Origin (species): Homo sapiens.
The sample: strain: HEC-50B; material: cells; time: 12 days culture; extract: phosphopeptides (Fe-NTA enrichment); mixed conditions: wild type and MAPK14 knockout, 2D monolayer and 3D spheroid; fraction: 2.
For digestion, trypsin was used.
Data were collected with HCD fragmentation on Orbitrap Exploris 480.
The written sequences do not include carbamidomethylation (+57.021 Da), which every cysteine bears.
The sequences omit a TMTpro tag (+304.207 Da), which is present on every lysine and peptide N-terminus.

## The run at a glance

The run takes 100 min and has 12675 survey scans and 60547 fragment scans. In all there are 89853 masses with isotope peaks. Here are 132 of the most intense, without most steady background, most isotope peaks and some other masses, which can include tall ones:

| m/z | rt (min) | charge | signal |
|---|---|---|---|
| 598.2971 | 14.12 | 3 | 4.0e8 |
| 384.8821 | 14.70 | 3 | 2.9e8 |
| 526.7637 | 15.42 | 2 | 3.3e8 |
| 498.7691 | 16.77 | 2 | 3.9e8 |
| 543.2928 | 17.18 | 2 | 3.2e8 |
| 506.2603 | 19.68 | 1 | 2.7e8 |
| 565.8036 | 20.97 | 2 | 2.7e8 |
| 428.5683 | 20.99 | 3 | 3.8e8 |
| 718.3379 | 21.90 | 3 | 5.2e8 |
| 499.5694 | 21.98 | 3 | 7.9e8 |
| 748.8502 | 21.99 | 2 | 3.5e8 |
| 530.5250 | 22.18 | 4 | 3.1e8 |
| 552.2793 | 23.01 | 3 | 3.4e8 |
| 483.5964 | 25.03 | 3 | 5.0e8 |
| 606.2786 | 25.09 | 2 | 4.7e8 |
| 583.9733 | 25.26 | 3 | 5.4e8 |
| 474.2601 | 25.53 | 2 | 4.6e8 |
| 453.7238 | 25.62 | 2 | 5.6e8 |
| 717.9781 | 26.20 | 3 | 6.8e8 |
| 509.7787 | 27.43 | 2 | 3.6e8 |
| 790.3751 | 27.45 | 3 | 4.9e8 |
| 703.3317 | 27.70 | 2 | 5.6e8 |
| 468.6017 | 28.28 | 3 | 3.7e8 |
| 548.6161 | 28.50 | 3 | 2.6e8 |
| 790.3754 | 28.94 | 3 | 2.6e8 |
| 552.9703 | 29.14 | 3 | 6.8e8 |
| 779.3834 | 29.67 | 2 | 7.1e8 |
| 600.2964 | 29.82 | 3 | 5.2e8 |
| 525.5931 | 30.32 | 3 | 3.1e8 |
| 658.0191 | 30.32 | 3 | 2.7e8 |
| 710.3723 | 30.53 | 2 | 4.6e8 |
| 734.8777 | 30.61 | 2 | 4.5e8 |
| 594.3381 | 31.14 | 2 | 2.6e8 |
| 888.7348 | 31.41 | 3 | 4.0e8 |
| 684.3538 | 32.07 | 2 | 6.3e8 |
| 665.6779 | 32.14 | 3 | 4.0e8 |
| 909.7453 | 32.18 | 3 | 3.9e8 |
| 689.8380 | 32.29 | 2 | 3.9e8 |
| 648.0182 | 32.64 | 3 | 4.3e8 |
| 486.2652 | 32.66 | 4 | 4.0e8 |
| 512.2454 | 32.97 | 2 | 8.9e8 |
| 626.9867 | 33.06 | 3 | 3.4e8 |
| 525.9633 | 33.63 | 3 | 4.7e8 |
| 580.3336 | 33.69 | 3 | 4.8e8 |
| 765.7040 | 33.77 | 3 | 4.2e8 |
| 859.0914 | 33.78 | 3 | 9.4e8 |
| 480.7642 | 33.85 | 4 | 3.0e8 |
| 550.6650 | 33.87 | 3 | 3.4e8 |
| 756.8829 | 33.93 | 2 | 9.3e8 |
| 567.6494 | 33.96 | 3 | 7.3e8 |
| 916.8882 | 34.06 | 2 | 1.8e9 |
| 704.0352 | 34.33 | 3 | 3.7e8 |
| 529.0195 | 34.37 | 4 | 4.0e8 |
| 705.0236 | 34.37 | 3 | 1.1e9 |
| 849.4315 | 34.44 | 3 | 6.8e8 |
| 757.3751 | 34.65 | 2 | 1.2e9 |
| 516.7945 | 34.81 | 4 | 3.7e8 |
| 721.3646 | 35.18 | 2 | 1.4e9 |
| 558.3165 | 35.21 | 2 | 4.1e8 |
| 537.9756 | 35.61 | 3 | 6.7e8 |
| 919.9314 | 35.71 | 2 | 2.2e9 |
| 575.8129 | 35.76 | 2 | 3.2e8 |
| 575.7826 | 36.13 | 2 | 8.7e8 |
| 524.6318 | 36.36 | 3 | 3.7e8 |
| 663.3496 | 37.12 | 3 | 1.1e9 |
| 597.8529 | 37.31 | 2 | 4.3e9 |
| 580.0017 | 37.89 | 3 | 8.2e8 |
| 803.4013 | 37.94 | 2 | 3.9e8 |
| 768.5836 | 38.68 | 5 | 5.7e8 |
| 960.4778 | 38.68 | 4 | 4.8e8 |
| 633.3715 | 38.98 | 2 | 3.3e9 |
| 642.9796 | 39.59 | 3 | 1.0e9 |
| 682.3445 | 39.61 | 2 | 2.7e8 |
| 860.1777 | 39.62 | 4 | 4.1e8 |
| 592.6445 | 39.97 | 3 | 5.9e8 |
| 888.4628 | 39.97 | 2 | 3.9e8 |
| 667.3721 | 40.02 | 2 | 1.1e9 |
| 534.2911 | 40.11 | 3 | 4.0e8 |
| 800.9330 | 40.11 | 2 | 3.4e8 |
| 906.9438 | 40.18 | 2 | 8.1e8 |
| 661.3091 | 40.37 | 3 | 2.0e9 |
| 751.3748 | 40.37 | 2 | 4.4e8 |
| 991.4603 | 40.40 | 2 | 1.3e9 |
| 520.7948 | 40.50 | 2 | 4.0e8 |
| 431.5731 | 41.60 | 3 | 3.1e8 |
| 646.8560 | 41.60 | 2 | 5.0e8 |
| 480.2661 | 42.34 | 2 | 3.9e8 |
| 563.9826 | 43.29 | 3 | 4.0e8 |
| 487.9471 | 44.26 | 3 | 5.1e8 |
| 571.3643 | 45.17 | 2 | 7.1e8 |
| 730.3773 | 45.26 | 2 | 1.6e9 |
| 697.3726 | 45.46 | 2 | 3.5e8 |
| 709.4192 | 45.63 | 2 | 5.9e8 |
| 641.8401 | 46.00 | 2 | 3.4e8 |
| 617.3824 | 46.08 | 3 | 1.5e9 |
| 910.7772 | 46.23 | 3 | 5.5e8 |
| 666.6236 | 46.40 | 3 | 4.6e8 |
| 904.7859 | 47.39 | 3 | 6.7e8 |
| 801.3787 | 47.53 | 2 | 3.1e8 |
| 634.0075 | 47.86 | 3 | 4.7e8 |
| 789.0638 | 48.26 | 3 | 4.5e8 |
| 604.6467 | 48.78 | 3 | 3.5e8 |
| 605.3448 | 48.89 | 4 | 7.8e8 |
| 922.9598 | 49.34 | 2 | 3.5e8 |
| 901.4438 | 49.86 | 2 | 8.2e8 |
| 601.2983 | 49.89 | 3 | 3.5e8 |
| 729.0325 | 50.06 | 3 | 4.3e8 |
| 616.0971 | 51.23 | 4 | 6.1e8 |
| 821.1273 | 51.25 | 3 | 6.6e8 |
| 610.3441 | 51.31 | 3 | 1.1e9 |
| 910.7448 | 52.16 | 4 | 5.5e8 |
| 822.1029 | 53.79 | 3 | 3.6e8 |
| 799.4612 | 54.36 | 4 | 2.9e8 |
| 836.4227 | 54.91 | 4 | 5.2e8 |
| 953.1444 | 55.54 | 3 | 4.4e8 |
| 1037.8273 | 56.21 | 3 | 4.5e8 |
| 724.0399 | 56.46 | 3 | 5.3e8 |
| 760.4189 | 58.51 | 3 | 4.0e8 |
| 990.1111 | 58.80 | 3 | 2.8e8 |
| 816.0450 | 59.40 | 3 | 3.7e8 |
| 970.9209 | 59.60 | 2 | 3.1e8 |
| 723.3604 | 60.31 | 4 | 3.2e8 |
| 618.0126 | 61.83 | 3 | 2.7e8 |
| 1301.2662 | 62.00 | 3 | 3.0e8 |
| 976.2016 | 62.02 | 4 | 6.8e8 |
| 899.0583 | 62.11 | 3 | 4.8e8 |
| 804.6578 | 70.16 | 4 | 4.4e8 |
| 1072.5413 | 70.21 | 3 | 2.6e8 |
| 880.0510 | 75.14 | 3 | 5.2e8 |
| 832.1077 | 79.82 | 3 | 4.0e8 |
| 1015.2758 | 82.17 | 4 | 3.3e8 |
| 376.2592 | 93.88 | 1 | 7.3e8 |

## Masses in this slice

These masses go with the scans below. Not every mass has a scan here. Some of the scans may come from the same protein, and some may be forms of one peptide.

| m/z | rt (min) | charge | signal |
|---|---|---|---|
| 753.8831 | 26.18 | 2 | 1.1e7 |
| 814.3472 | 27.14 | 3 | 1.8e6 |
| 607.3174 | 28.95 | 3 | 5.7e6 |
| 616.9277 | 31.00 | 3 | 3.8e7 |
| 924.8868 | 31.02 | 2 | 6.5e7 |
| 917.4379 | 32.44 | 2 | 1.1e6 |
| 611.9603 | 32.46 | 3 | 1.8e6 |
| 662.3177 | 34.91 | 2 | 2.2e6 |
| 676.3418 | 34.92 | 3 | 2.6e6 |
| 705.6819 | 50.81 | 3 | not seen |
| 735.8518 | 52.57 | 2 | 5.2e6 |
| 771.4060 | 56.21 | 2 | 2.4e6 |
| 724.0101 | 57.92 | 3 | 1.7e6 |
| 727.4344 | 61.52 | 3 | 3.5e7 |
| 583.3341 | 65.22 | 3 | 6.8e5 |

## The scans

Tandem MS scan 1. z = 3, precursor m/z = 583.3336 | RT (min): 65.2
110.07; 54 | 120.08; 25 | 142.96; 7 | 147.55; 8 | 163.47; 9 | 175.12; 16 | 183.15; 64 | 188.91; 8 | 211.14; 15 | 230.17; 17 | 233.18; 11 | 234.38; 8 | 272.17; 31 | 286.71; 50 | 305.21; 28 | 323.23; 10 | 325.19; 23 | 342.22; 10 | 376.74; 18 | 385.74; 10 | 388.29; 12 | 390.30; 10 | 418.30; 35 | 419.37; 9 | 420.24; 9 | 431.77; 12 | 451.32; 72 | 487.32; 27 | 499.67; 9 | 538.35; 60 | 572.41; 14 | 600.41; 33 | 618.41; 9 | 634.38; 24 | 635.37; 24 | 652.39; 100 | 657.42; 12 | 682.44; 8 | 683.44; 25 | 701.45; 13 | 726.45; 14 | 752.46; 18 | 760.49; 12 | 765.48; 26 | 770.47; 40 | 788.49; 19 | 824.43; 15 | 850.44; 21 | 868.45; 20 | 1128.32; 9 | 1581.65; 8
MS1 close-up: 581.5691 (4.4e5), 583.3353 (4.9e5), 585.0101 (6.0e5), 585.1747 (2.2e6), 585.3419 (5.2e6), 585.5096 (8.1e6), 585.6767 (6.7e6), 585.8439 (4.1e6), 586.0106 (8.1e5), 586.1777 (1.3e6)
Match: LSLT(+79.97)SPLNSK
Estimated probability: 35%
Also possible: LSLTS(+79.97)PLNSK 35%; LS(+79.97)LTSPLNSK 25%
Too few site-determining ions to place the modification firmly.
Source protein: Ras-specific guanine nucleotide-releasing factor 2 (RASGRF2, O14827)
Ion assignments, assuming the first:
  652.39 y3
  451.32 y1
  183.15 internal-PL-CO
  538.35 y2
  418.30 b1
  600.41 b3-H2O
  305.21 tag ion
  487.32 b2-H2O
  765.48 y4
  634.38 y3-H2O
  635.37 y3-NH3
  325.19 internal-PLN
  868.45 b5-H2O
  788.49 b5-H3PO4
  211.14 internal-PL
  701.45 b4-H3PO4
  431.77 y5++
  390.30 a1
  618.41 b3

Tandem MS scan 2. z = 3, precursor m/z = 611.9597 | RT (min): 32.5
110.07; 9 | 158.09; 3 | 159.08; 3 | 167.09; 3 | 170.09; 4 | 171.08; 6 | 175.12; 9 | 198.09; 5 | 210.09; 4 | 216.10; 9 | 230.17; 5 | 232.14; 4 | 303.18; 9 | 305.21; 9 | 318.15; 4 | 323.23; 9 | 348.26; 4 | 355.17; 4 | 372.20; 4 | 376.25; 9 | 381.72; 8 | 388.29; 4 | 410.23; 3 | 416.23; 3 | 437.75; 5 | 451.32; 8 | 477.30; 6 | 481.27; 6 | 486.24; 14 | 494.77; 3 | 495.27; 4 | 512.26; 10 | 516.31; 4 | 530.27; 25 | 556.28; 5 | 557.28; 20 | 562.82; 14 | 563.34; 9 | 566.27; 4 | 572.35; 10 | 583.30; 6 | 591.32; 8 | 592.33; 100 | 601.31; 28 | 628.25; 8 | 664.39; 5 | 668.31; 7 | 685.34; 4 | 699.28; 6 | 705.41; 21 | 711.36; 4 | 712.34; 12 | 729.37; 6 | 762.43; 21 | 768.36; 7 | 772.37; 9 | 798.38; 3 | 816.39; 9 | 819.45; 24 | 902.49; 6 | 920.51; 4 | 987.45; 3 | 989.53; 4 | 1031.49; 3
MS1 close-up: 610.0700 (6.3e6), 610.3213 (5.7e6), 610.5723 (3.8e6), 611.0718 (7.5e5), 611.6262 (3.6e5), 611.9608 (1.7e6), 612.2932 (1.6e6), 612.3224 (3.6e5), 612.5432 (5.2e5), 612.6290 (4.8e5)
Match: ATDLGGTSQAGTS(+79.97)QR
Estimated probability: 95%
Source protein: Zinc finger CCCH-type antiviral protein 1 (ZC3HAV1, Q7Z2W4)
Ion assignments:
  592.33 b3
  601.31 y6-H3PO4
  530.27 y5-H3PO4
  819.45 b6
  705.41 b4
  762.43 b5
  175.12 y1
  816.39 y8-H3PO4
  376.25 b1
  305.21 tag ion
  216.10 internal-SQ
  303.18 y2
  628.25 y5
  477.30 b2
  729.37 y7-H3PO4
  699.28 y6
  902.49 b7-H2O
  198.09 internal-SQ-H2O
  920.51 b7
  372.20 y3-H3PO4
  348.26 a1
  989.53 b8-H2O
  159.08 internal-GT
  158.09 y1-NH3
  1031.49 y11-H3PO4

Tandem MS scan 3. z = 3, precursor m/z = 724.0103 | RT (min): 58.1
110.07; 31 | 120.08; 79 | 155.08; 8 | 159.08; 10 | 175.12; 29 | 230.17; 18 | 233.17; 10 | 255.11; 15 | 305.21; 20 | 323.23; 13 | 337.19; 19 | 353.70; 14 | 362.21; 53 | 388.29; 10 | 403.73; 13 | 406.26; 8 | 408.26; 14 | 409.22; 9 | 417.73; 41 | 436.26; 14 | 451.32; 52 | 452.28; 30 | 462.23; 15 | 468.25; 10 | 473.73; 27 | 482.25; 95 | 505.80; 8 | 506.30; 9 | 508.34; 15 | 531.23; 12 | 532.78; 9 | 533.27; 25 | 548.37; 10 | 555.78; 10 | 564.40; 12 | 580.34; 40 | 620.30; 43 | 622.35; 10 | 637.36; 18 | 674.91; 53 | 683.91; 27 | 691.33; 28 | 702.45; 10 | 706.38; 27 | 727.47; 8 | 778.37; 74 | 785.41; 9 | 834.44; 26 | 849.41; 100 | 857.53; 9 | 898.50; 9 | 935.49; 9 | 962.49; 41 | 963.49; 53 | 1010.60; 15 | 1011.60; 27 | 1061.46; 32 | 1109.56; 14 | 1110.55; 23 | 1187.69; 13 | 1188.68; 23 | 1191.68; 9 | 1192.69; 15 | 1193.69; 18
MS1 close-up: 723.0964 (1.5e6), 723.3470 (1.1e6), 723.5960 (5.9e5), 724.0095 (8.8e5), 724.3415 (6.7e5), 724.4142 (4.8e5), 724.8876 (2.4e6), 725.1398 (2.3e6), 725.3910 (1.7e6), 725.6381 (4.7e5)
Match: FQGS(+79.97)QEFLASASASAER
Estimated probability: 99%
Source protein: Zinc finger CCCH-type antiviral protein 1 (ZC3HAV1, Q7Z2W4)
Ion assignments:
  849.41 y9
  120.08 Imm-F
  778.37 y8
  963.49 b6-H3PO4
  620.30 y6
  962.49 y10
  580.34 b2
  1061.46 b6
  452.28 b1
  175.12 y1
  691.33 y7
  706.38 b4-H3PO4
  834.44 b5-H3PO4
  533.27 y5
  1110.55 b7-H3PO4
  305.21 tag ion
  637.36 b3
  462.23 y4
  1109.56 y11
  159.08 internal-AS

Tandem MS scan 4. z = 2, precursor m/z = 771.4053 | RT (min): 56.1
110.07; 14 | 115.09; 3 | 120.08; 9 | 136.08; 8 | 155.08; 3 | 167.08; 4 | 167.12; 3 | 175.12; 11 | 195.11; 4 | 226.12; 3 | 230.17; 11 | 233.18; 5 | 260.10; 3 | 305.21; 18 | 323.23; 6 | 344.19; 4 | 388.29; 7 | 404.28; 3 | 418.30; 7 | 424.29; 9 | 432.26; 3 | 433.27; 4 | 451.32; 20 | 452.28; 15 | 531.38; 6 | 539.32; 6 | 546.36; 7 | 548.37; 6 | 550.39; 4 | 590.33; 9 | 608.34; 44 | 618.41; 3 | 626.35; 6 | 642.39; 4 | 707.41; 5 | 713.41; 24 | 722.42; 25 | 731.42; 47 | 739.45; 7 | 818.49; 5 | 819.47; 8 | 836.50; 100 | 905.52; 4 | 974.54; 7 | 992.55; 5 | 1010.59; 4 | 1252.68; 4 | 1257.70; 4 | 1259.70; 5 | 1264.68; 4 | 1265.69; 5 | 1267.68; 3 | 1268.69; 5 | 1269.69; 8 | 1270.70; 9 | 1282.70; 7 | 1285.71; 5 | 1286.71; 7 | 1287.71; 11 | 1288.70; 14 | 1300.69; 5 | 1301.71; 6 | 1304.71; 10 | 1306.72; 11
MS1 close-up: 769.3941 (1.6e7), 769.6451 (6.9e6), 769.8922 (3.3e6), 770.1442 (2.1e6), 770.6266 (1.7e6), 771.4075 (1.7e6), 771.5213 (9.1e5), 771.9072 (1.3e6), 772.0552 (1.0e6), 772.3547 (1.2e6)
Match: FSS(+79.97)PPPLAVSR
Estimated probability: 99%
Source protein: Ras-specific guanine nucleotide-releasing factor 2 (RASGRF2, O14827)
Ion assignments:
  836.50 y8
  608.34 b3-H3PO4
  722.42 precursor-H3PO4++
  305.21 tag ion
  452.28 b1
  175.12 y1
  120.08 Imm-F
  424.29 a1
  819.47 y8-NH3
  739.45 y7
  539.32 b2
  818.49 y8-H2O
  992.55 y10-H3PO4
  905.52 y9-H3PO4
  642.39 y6
  195.11 internal-PP
  344.19 y3-NH3
  432.26 y4
  167.12 internal-PP-CO

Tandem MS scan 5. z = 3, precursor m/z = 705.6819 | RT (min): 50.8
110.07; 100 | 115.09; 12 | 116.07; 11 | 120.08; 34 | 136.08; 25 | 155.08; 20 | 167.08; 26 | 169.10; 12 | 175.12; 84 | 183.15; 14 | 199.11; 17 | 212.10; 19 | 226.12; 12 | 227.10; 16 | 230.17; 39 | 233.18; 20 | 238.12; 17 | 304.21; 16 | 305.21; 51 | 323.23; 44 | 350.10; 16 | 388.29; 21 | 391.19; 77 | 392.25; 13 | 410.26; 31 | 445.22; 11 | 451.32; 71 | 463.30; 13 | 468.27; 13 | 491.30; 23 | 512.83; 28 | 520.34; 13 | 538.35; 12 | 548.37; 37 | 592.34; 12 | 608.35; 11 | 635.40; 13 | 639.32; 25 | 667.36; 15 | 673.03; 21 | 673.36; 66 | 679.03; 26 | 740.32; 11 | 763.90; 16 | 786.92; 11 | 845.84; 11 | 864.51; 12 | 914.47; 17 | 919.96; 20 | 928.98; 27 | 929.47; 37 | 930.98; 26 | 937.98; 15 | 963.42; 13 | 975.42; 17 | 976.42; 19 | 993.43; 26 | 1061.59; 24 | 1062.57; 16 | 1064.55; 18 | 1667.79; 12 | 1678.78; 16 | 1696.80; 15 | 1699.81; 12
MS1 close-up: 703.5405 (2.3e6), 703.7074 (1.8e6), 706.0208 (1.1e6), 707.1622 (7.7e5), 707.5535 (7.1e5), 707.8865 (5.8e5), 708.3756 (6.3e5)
Match: WTKPSS(+79.97)FSDSER
Estimated probability: 65%
Also possible: WTKPS(+79.97)SFSDSER 30%
Too few site-determining ions to place the modification firmly.
Source protein: LEM domain-containing protein 2 (LEMD2, Q8NC56)
Ion assignments, assuming the first:
  175.12 y1
  391.19 y3
  305.21 tag ion
  120.08 Imm-F
  512.83 b3++
  993.43 y9-H3PO4
  491.30 b1
  673.03 precursor-H3PO4+++
  763.90 y11-H3PO4++
  463.30 a1
  592.34 b2
  740.32 y6

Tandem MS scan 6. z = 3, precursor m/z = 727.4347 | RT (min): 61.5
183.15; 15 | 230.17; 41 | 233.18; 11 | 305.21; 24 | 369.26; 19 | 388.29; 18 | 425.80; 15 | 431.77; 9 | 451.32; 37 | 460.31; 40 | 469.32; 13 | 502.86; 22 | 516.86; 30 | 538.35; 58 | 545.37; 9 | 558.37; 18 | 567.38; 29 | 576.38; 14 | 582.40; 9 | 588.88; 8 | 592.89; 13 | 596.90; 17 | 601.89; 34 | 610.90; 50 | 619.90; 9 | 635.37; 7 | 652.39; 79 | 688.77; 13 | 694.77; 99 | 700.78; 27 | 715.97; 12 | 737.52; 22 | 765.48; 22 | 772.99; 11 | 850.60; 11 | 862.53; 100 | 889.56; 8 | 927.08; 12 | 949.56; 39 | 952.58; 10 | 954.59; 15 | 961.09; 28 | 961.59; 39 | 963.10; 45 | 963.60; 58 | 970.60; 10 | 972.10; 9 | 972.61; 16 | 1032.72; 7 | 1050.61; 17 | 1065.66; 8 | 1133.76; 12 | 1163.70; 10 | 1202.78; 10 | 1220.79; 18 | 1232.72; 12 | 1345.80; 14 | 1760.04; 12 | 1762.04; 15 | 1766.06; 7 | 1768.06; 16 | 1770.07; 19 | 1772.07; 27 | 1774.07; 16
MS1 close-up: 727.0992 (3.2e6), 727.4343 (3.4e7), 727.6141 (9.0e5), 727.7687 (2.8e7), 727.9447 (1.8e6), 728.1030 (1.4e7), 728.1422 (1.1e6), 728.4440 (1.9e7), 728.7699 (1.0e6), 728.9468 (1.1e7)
Match: KLS(+79.97)LTSPLNSK
Estimated probability: 99%
Source protein: Ras-specific guanine nucleotide-releasing factor 2 (RASGRF2, O14827)
Ion assignments:
  862.53 y5
  694.77 precursor-H3PO4+++
  652.39 y3
  538.35 y2
  610.90 b6-H3PO4++
  460.31 b3-H3PO4++
  949.56 y6
  451.32 y1
  516.86 b4-H3PO4++
  567.38 b5-H3PO4++
  305.21 tag ion
  765.48 y4
  737.52 b1
  369.26 b1++
  1220.79 b6-H3PO4
  1050.61 y7
  425.80 b2++
  1345.80 y10-H3PO4
  1232.72 y9-H3PO4
  715.97 b8-H3PO4++
  1133.76 b5-H3PO4
  772.99 b9-H3PO4++
  850.60 b2
  1163.70 y8
  431.77 y5++
  635.37 y3-NH3

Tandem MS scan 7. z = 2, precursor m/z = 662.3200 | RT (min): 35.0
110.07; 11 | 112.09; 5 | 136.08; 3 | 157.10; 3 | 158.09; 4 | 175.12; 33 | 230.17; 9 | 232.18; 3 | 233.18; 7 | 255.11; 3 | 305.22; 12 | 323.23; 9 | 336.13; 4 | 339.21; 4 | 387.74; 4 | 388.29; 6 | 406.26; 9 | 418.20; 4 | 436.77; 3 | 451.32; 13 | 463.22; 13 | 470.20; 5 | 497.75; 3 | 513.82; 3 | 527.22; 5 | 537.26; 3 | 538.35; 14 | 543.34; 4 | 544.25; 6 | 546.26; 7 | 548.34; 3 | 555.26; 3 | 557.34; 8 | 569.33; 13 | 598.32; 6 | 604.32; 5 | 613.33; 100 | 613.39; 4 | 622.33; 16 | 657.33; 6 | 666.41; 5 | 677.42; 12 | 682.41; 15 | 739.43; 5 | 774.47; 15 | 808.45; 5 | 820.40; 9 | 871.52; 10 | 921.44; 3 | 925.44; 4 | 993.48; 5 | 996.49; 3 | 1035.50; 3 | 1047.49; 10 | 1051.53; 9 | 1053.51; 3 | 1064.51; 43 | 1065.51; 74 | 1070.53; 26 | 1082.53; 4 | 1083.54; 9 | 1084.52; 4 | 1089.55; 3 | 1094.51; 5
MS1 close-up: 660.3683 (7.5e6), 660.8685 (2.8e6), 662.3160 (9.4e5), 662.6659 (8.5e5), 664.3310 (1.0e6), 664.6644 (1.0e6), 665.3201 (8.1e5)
Match: TYLGS(+79.97)QDR
Estimated probability: 99%
Source protein: Zinc finger CCCH-type antiviral protein 1 (ZC3HAV1, Q7Z2W4)
Ion assignments:
  613.33 precursor-H3PO4++
  175.12 y1
  682.41 b3
  569.33 b2
  305.22 tag ion
  406.26 b1
  820.40 y7-H3PO4
  1051.53 b7-H3PO4
  657.33 y6-H3PO4
  544.25 y5-H3PO4
  112.09 Imm-R-NH3
  808.45 b5-H3PO4
  739.43 b4
  158.09 y1-NH3
  418.20 y3
  136.08 Imm-Y

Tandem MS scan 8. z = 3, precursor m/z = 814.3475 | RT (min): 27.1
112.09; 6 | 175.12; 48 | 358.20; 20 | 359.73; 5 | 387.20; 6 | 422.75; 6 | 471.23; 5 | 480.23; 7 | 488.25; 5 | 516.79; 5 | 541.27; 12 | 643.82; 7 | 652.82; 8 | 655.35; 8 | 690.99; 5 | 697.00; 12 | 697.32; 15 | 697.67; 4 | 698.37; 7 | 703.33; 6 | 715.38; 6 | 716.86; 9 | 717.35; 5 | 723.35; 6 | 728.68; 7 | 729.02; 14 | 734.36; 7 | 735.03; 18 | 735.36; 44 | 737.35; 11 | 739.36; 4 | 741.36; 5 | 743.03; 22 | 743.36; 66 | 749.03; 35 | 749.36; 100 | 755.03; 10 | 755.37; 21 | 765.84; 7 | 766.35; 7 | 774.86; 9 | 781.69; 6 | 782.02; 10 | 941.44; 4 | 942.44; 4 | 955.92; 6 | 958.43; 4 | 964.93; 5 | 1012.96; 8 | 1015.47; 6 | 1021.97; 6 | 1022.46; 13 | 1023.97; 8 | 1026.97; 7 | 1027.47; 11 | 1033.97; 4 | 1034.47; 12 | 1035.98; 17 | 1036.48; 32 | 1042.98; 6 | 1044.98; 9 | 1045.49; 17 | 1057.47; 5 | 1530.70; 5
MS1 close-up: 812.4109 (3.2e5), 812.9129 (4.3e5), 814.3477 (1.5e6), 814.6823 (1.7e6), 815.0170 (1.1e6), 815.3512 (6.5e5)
Match: ASVRGS(+79.97)S(+79.97)EEDEDARTPDR
Estimated probability: 75%
Also possible: AS(+79.97)VRGSS(+79.97)EEDEDARTPDR 15%; something unlisted 10%
Too few site-determining ions to place the modification firmly.
Source protein: LEM domain-containing protein 2 (LEMD2, Q8NC56)
Ion assignments, assuming the first:
  175.12 y1
  358.20 y6++
  782.02 precursor-H3PO4+++ iso1
  480.23 y8++
  387.20 y3
  112.09 Imm-R-NH3
  715.38 y6
  422.75 b6-H3PO4++
  781.69 precursor-H3PO4+++
  488.25 y4
  471.23 y4-NH3
  359.73 b4++
  942.44 y8-H2O iso1
  941.44 y8-H2O

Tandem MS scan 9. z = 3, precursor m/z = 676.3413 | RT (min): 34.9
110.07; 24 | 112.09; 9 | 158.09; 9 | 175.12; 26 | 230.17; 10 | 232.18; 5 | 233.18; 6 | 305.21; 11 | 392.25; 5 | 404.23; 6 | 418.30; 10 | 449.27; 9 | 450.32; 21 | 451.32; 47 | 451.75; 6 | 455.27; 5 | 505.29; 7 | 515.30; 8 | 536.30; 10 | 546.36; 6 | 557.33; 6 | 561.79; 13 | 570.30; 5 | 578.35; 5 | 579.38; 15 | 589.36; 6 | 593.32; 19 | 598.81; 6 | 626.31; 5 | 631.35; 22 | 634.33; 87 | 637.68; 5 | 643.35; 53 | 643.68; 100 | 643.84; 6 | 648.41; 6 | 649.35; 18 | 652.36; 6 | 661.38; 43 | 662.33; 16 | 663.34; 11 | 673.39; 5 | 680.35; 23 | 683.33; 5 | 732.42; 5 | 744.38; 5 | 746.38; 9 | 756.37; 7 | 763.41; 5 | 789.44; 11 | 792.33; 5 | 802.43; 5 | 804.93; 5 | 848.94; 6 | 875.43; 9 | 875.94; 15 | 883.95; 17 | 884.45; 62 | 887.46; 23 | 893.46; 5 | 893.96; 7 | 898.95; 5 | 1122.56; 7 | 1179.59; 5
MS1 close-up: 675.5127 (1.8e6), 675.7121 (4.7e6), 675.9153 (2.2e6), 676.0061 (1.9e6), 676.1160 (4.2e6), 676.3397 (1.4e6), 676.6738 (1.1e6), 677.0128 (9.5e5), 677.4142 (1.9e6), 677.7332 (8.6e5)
Match: IQDAGPAS(+79.97)RDVQATGR selected as M+1
Estimated probability: 99%
Source protein: Zinc finger CCCH-type antiviral protein 1 (ZC3HAV1, Q7Z2W4)
Ion assignments:
  643.68 precursor-H3PO4+++ iso1
  634.33 y13-H3PO4++
  643.35 precursor-H3PO4+++
  661.38 b3
  175.12 y1
  631.35 y6
  649.35 b10-H3PO4++
  789.44 b5
  305.21 tag ion
  418.30 b1
  158.09 y1-NH3
  112.09 Imm-R-NH3
  746.38 y7
  404.23 y4
  598.81 y12-H3PO4++
  848.94 b14-H3PO4++
  546.36 b2
  732.42 b4
  570.30 y11-H3PO4++

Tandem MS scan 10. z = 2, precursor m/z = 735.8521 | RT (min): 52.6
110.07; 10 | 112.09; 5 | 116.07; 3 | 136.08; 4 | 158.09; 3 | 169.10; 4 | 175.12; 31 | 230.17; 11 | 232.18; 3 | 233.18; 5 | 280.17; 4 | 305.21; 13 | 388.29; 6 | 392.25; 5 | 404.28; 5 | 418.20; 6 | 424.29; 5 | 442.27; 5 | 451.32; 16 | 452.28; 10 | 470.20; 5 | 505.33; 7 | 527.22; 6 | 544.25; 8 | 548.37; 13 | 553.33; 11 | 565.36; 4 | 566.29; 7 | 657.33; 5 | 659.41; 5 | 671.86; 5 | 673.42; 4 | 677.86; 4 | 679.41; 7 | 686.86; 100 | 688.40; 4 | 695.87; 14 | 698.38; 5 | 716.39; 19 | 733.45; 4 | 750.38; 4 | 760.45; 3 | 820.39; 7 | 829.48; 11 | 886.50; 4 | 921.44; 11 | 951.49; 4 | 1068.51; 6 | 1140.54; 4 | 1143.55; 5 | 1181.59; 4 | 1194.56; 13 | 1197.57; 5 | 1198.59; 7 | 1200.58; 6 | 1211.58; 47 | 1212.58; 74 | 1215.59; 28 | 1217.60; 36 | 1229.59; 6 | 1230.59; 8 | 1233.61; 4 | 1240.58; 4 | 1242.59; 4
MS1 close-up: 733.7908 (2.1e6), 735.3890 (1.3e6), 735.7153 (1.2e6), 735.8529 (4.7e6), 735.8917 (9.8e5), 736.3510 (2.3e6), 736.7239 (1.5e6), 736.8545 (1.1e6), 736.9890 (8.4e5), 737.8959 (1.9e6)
Against scan 7, this peptide measures about 147.06 Da heavier. The peaks in common include scan 7's y1 and y3. Shifted by that mass: scan 7's b1 to 553.33 (b2 here), b2 to 716.39 (b3 here), b3 to 829.48 (b4 here), b4 to 886.50 (b5 here).
Match: FTYLGS(+79.97)QDR
Estimated probability: 99%
Source protein: Zinc finger CCCH-type antiviral protein 1 (ZC3HAV1, Q7Z2W4)
Ion assignments:
  686.86 precursor-H3PO4++
  175.12 y1
  716.39 b3
  305.21 tag ion
  921.44 y8-H3PO4
  553.33 b2
  829.48 b4
  452.28 b1
  544.25 y5-H3PO4
  820.39 y7-H3PO4
  418.20 y3
  424.29 a1
  112.09 Imm-R-NH3
  657.33 y6-H3PO4
  698.38 b3-H2O
  688.40 a3
  886.50 b5
  136.08 Imm-Y
  158.09 y1-NH3

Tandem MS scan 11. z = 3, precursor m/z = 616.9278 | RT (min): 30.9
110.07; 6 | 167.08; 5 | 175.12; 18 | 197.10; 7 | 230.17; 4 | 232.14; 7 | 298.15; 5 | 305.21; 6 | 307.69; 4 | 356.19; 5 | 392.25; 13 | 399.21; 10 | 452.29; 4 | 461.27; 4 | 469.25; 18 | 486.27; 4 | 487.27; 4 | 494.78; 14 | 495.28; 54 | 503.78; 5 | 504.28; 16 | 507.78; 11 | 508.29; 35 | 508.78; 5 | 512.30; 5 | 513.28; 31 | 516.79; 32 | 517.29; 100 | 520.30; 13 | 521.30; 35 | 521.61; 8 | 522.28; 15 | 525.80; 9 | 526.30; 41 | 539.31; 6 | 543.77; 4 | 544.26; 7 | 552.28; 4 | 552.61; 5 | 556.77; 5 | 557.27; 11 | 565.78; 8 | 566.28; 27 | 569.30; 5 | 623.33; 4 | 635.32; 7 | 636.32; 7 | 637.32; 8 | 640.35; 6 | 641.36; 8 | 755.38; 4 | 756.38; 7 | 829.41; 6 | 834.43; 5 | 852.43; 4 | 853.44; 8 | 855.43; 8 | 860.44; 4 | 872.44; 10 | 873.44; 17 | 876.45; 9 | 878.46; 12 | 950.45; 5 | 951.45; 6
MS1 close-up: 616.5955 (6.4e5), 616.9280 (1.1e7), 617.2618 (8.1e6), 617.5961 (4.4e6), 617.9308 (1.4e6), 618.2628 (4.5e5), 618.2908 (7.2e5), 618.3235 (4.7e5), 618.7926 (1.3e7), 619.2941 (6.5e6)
Match: SCT(+79.97)PS(+79.97)PDQISHR
Estimated probability: 99%
Source protein: Zinc finger CCCH-type antiviral protein 1 (ZC3HAV1, Q7Z2W4)
Ion assignments:
  175.12 y1
  392.25 b1
  399.21 y3
  635.32 b3-H3PO4
  640.35 y5
  110.07 Imm-H
  305.21 tag ion
  834.43 y7-H2O
  512.30 y4
  755.38 y6
  852.43 y7
  552.28 b2
  623.33 y5-NH3

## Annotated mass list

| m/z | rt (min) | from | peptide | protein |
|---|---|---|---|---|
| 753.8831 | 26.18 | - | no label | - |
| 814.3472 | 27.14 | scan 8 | ASVRGS(+79.97)S(+79.97)EEDEDARTPDR (site uncertain) | LEMD2 |
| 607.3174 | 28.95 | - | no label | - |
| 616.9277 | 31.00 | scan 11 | SCT(+79.97)PS(+79.97)PDQISHR | ZC3HAV1 |
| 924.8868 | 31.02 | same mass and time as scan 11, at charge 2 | SCT(+79.97)PS(+79.97)PDQISHR | ZC3HAV1 |
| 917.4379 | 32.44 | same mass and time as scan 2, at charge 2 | ATDLGGTSQAGTS(+79.97)QR | ZC3HAV1 |
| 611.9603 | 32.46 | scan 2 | ATDLGGTSQAGTS(+79.97)QR | ZC3HAV1 |
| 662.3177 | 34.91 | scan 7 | TYLGS(+79.97)QDR | ZC3HAV1 |
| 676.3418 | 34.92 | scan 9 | IQDAGPAS(+79.97)RDVQATGR selected as M+1 | ZC3HAV1 |
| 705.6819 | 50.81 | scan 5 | WTKPSS(+79.97)FSDSER (site uncertain) | LEMD2 |
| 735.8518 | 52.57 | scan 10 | FTYLGS(+79.97)QDR | ZC3HAV1 |
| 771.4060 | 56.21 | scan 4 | FSS(+79.97)PPPLAVSR | RASGRF2 |
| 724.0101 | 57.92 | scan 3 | FQGS(+79.97)QEFLASASASAER | ZC3HAV1 |
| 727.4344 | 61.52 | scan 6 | KLS(+79.97)LTSPLNSK | RASGRF2 |
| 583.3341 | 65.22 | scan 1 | LSLT(+79.97)SPLNSK (site uncertain) | RASGRF2 |

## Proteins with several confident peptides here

- Scans 1, 4 and 6: 3 peptides of Ras-specific guanine nucleotide-releasing factor 2 (RASGRF2, O14827). These scans cover residues 725-735 and 744-754 of its 1237 residues.
- Scans 2, 3, 7, 9, 10 and 11: 6 peptides of Zinc finger CCCH-type antiviral protein 1 (ZC3HAV1, Q7Z2W4). These scans cover residues 254-282, 297-305, 315-329 and 462-477 of its 902 residues.
- Scans 5 and 8: 2 peptides of LEM domain-containing protein 2 (LEMD2, Q8NC56). These scans cover residues 133-150 and 492-503 of its 503 residues.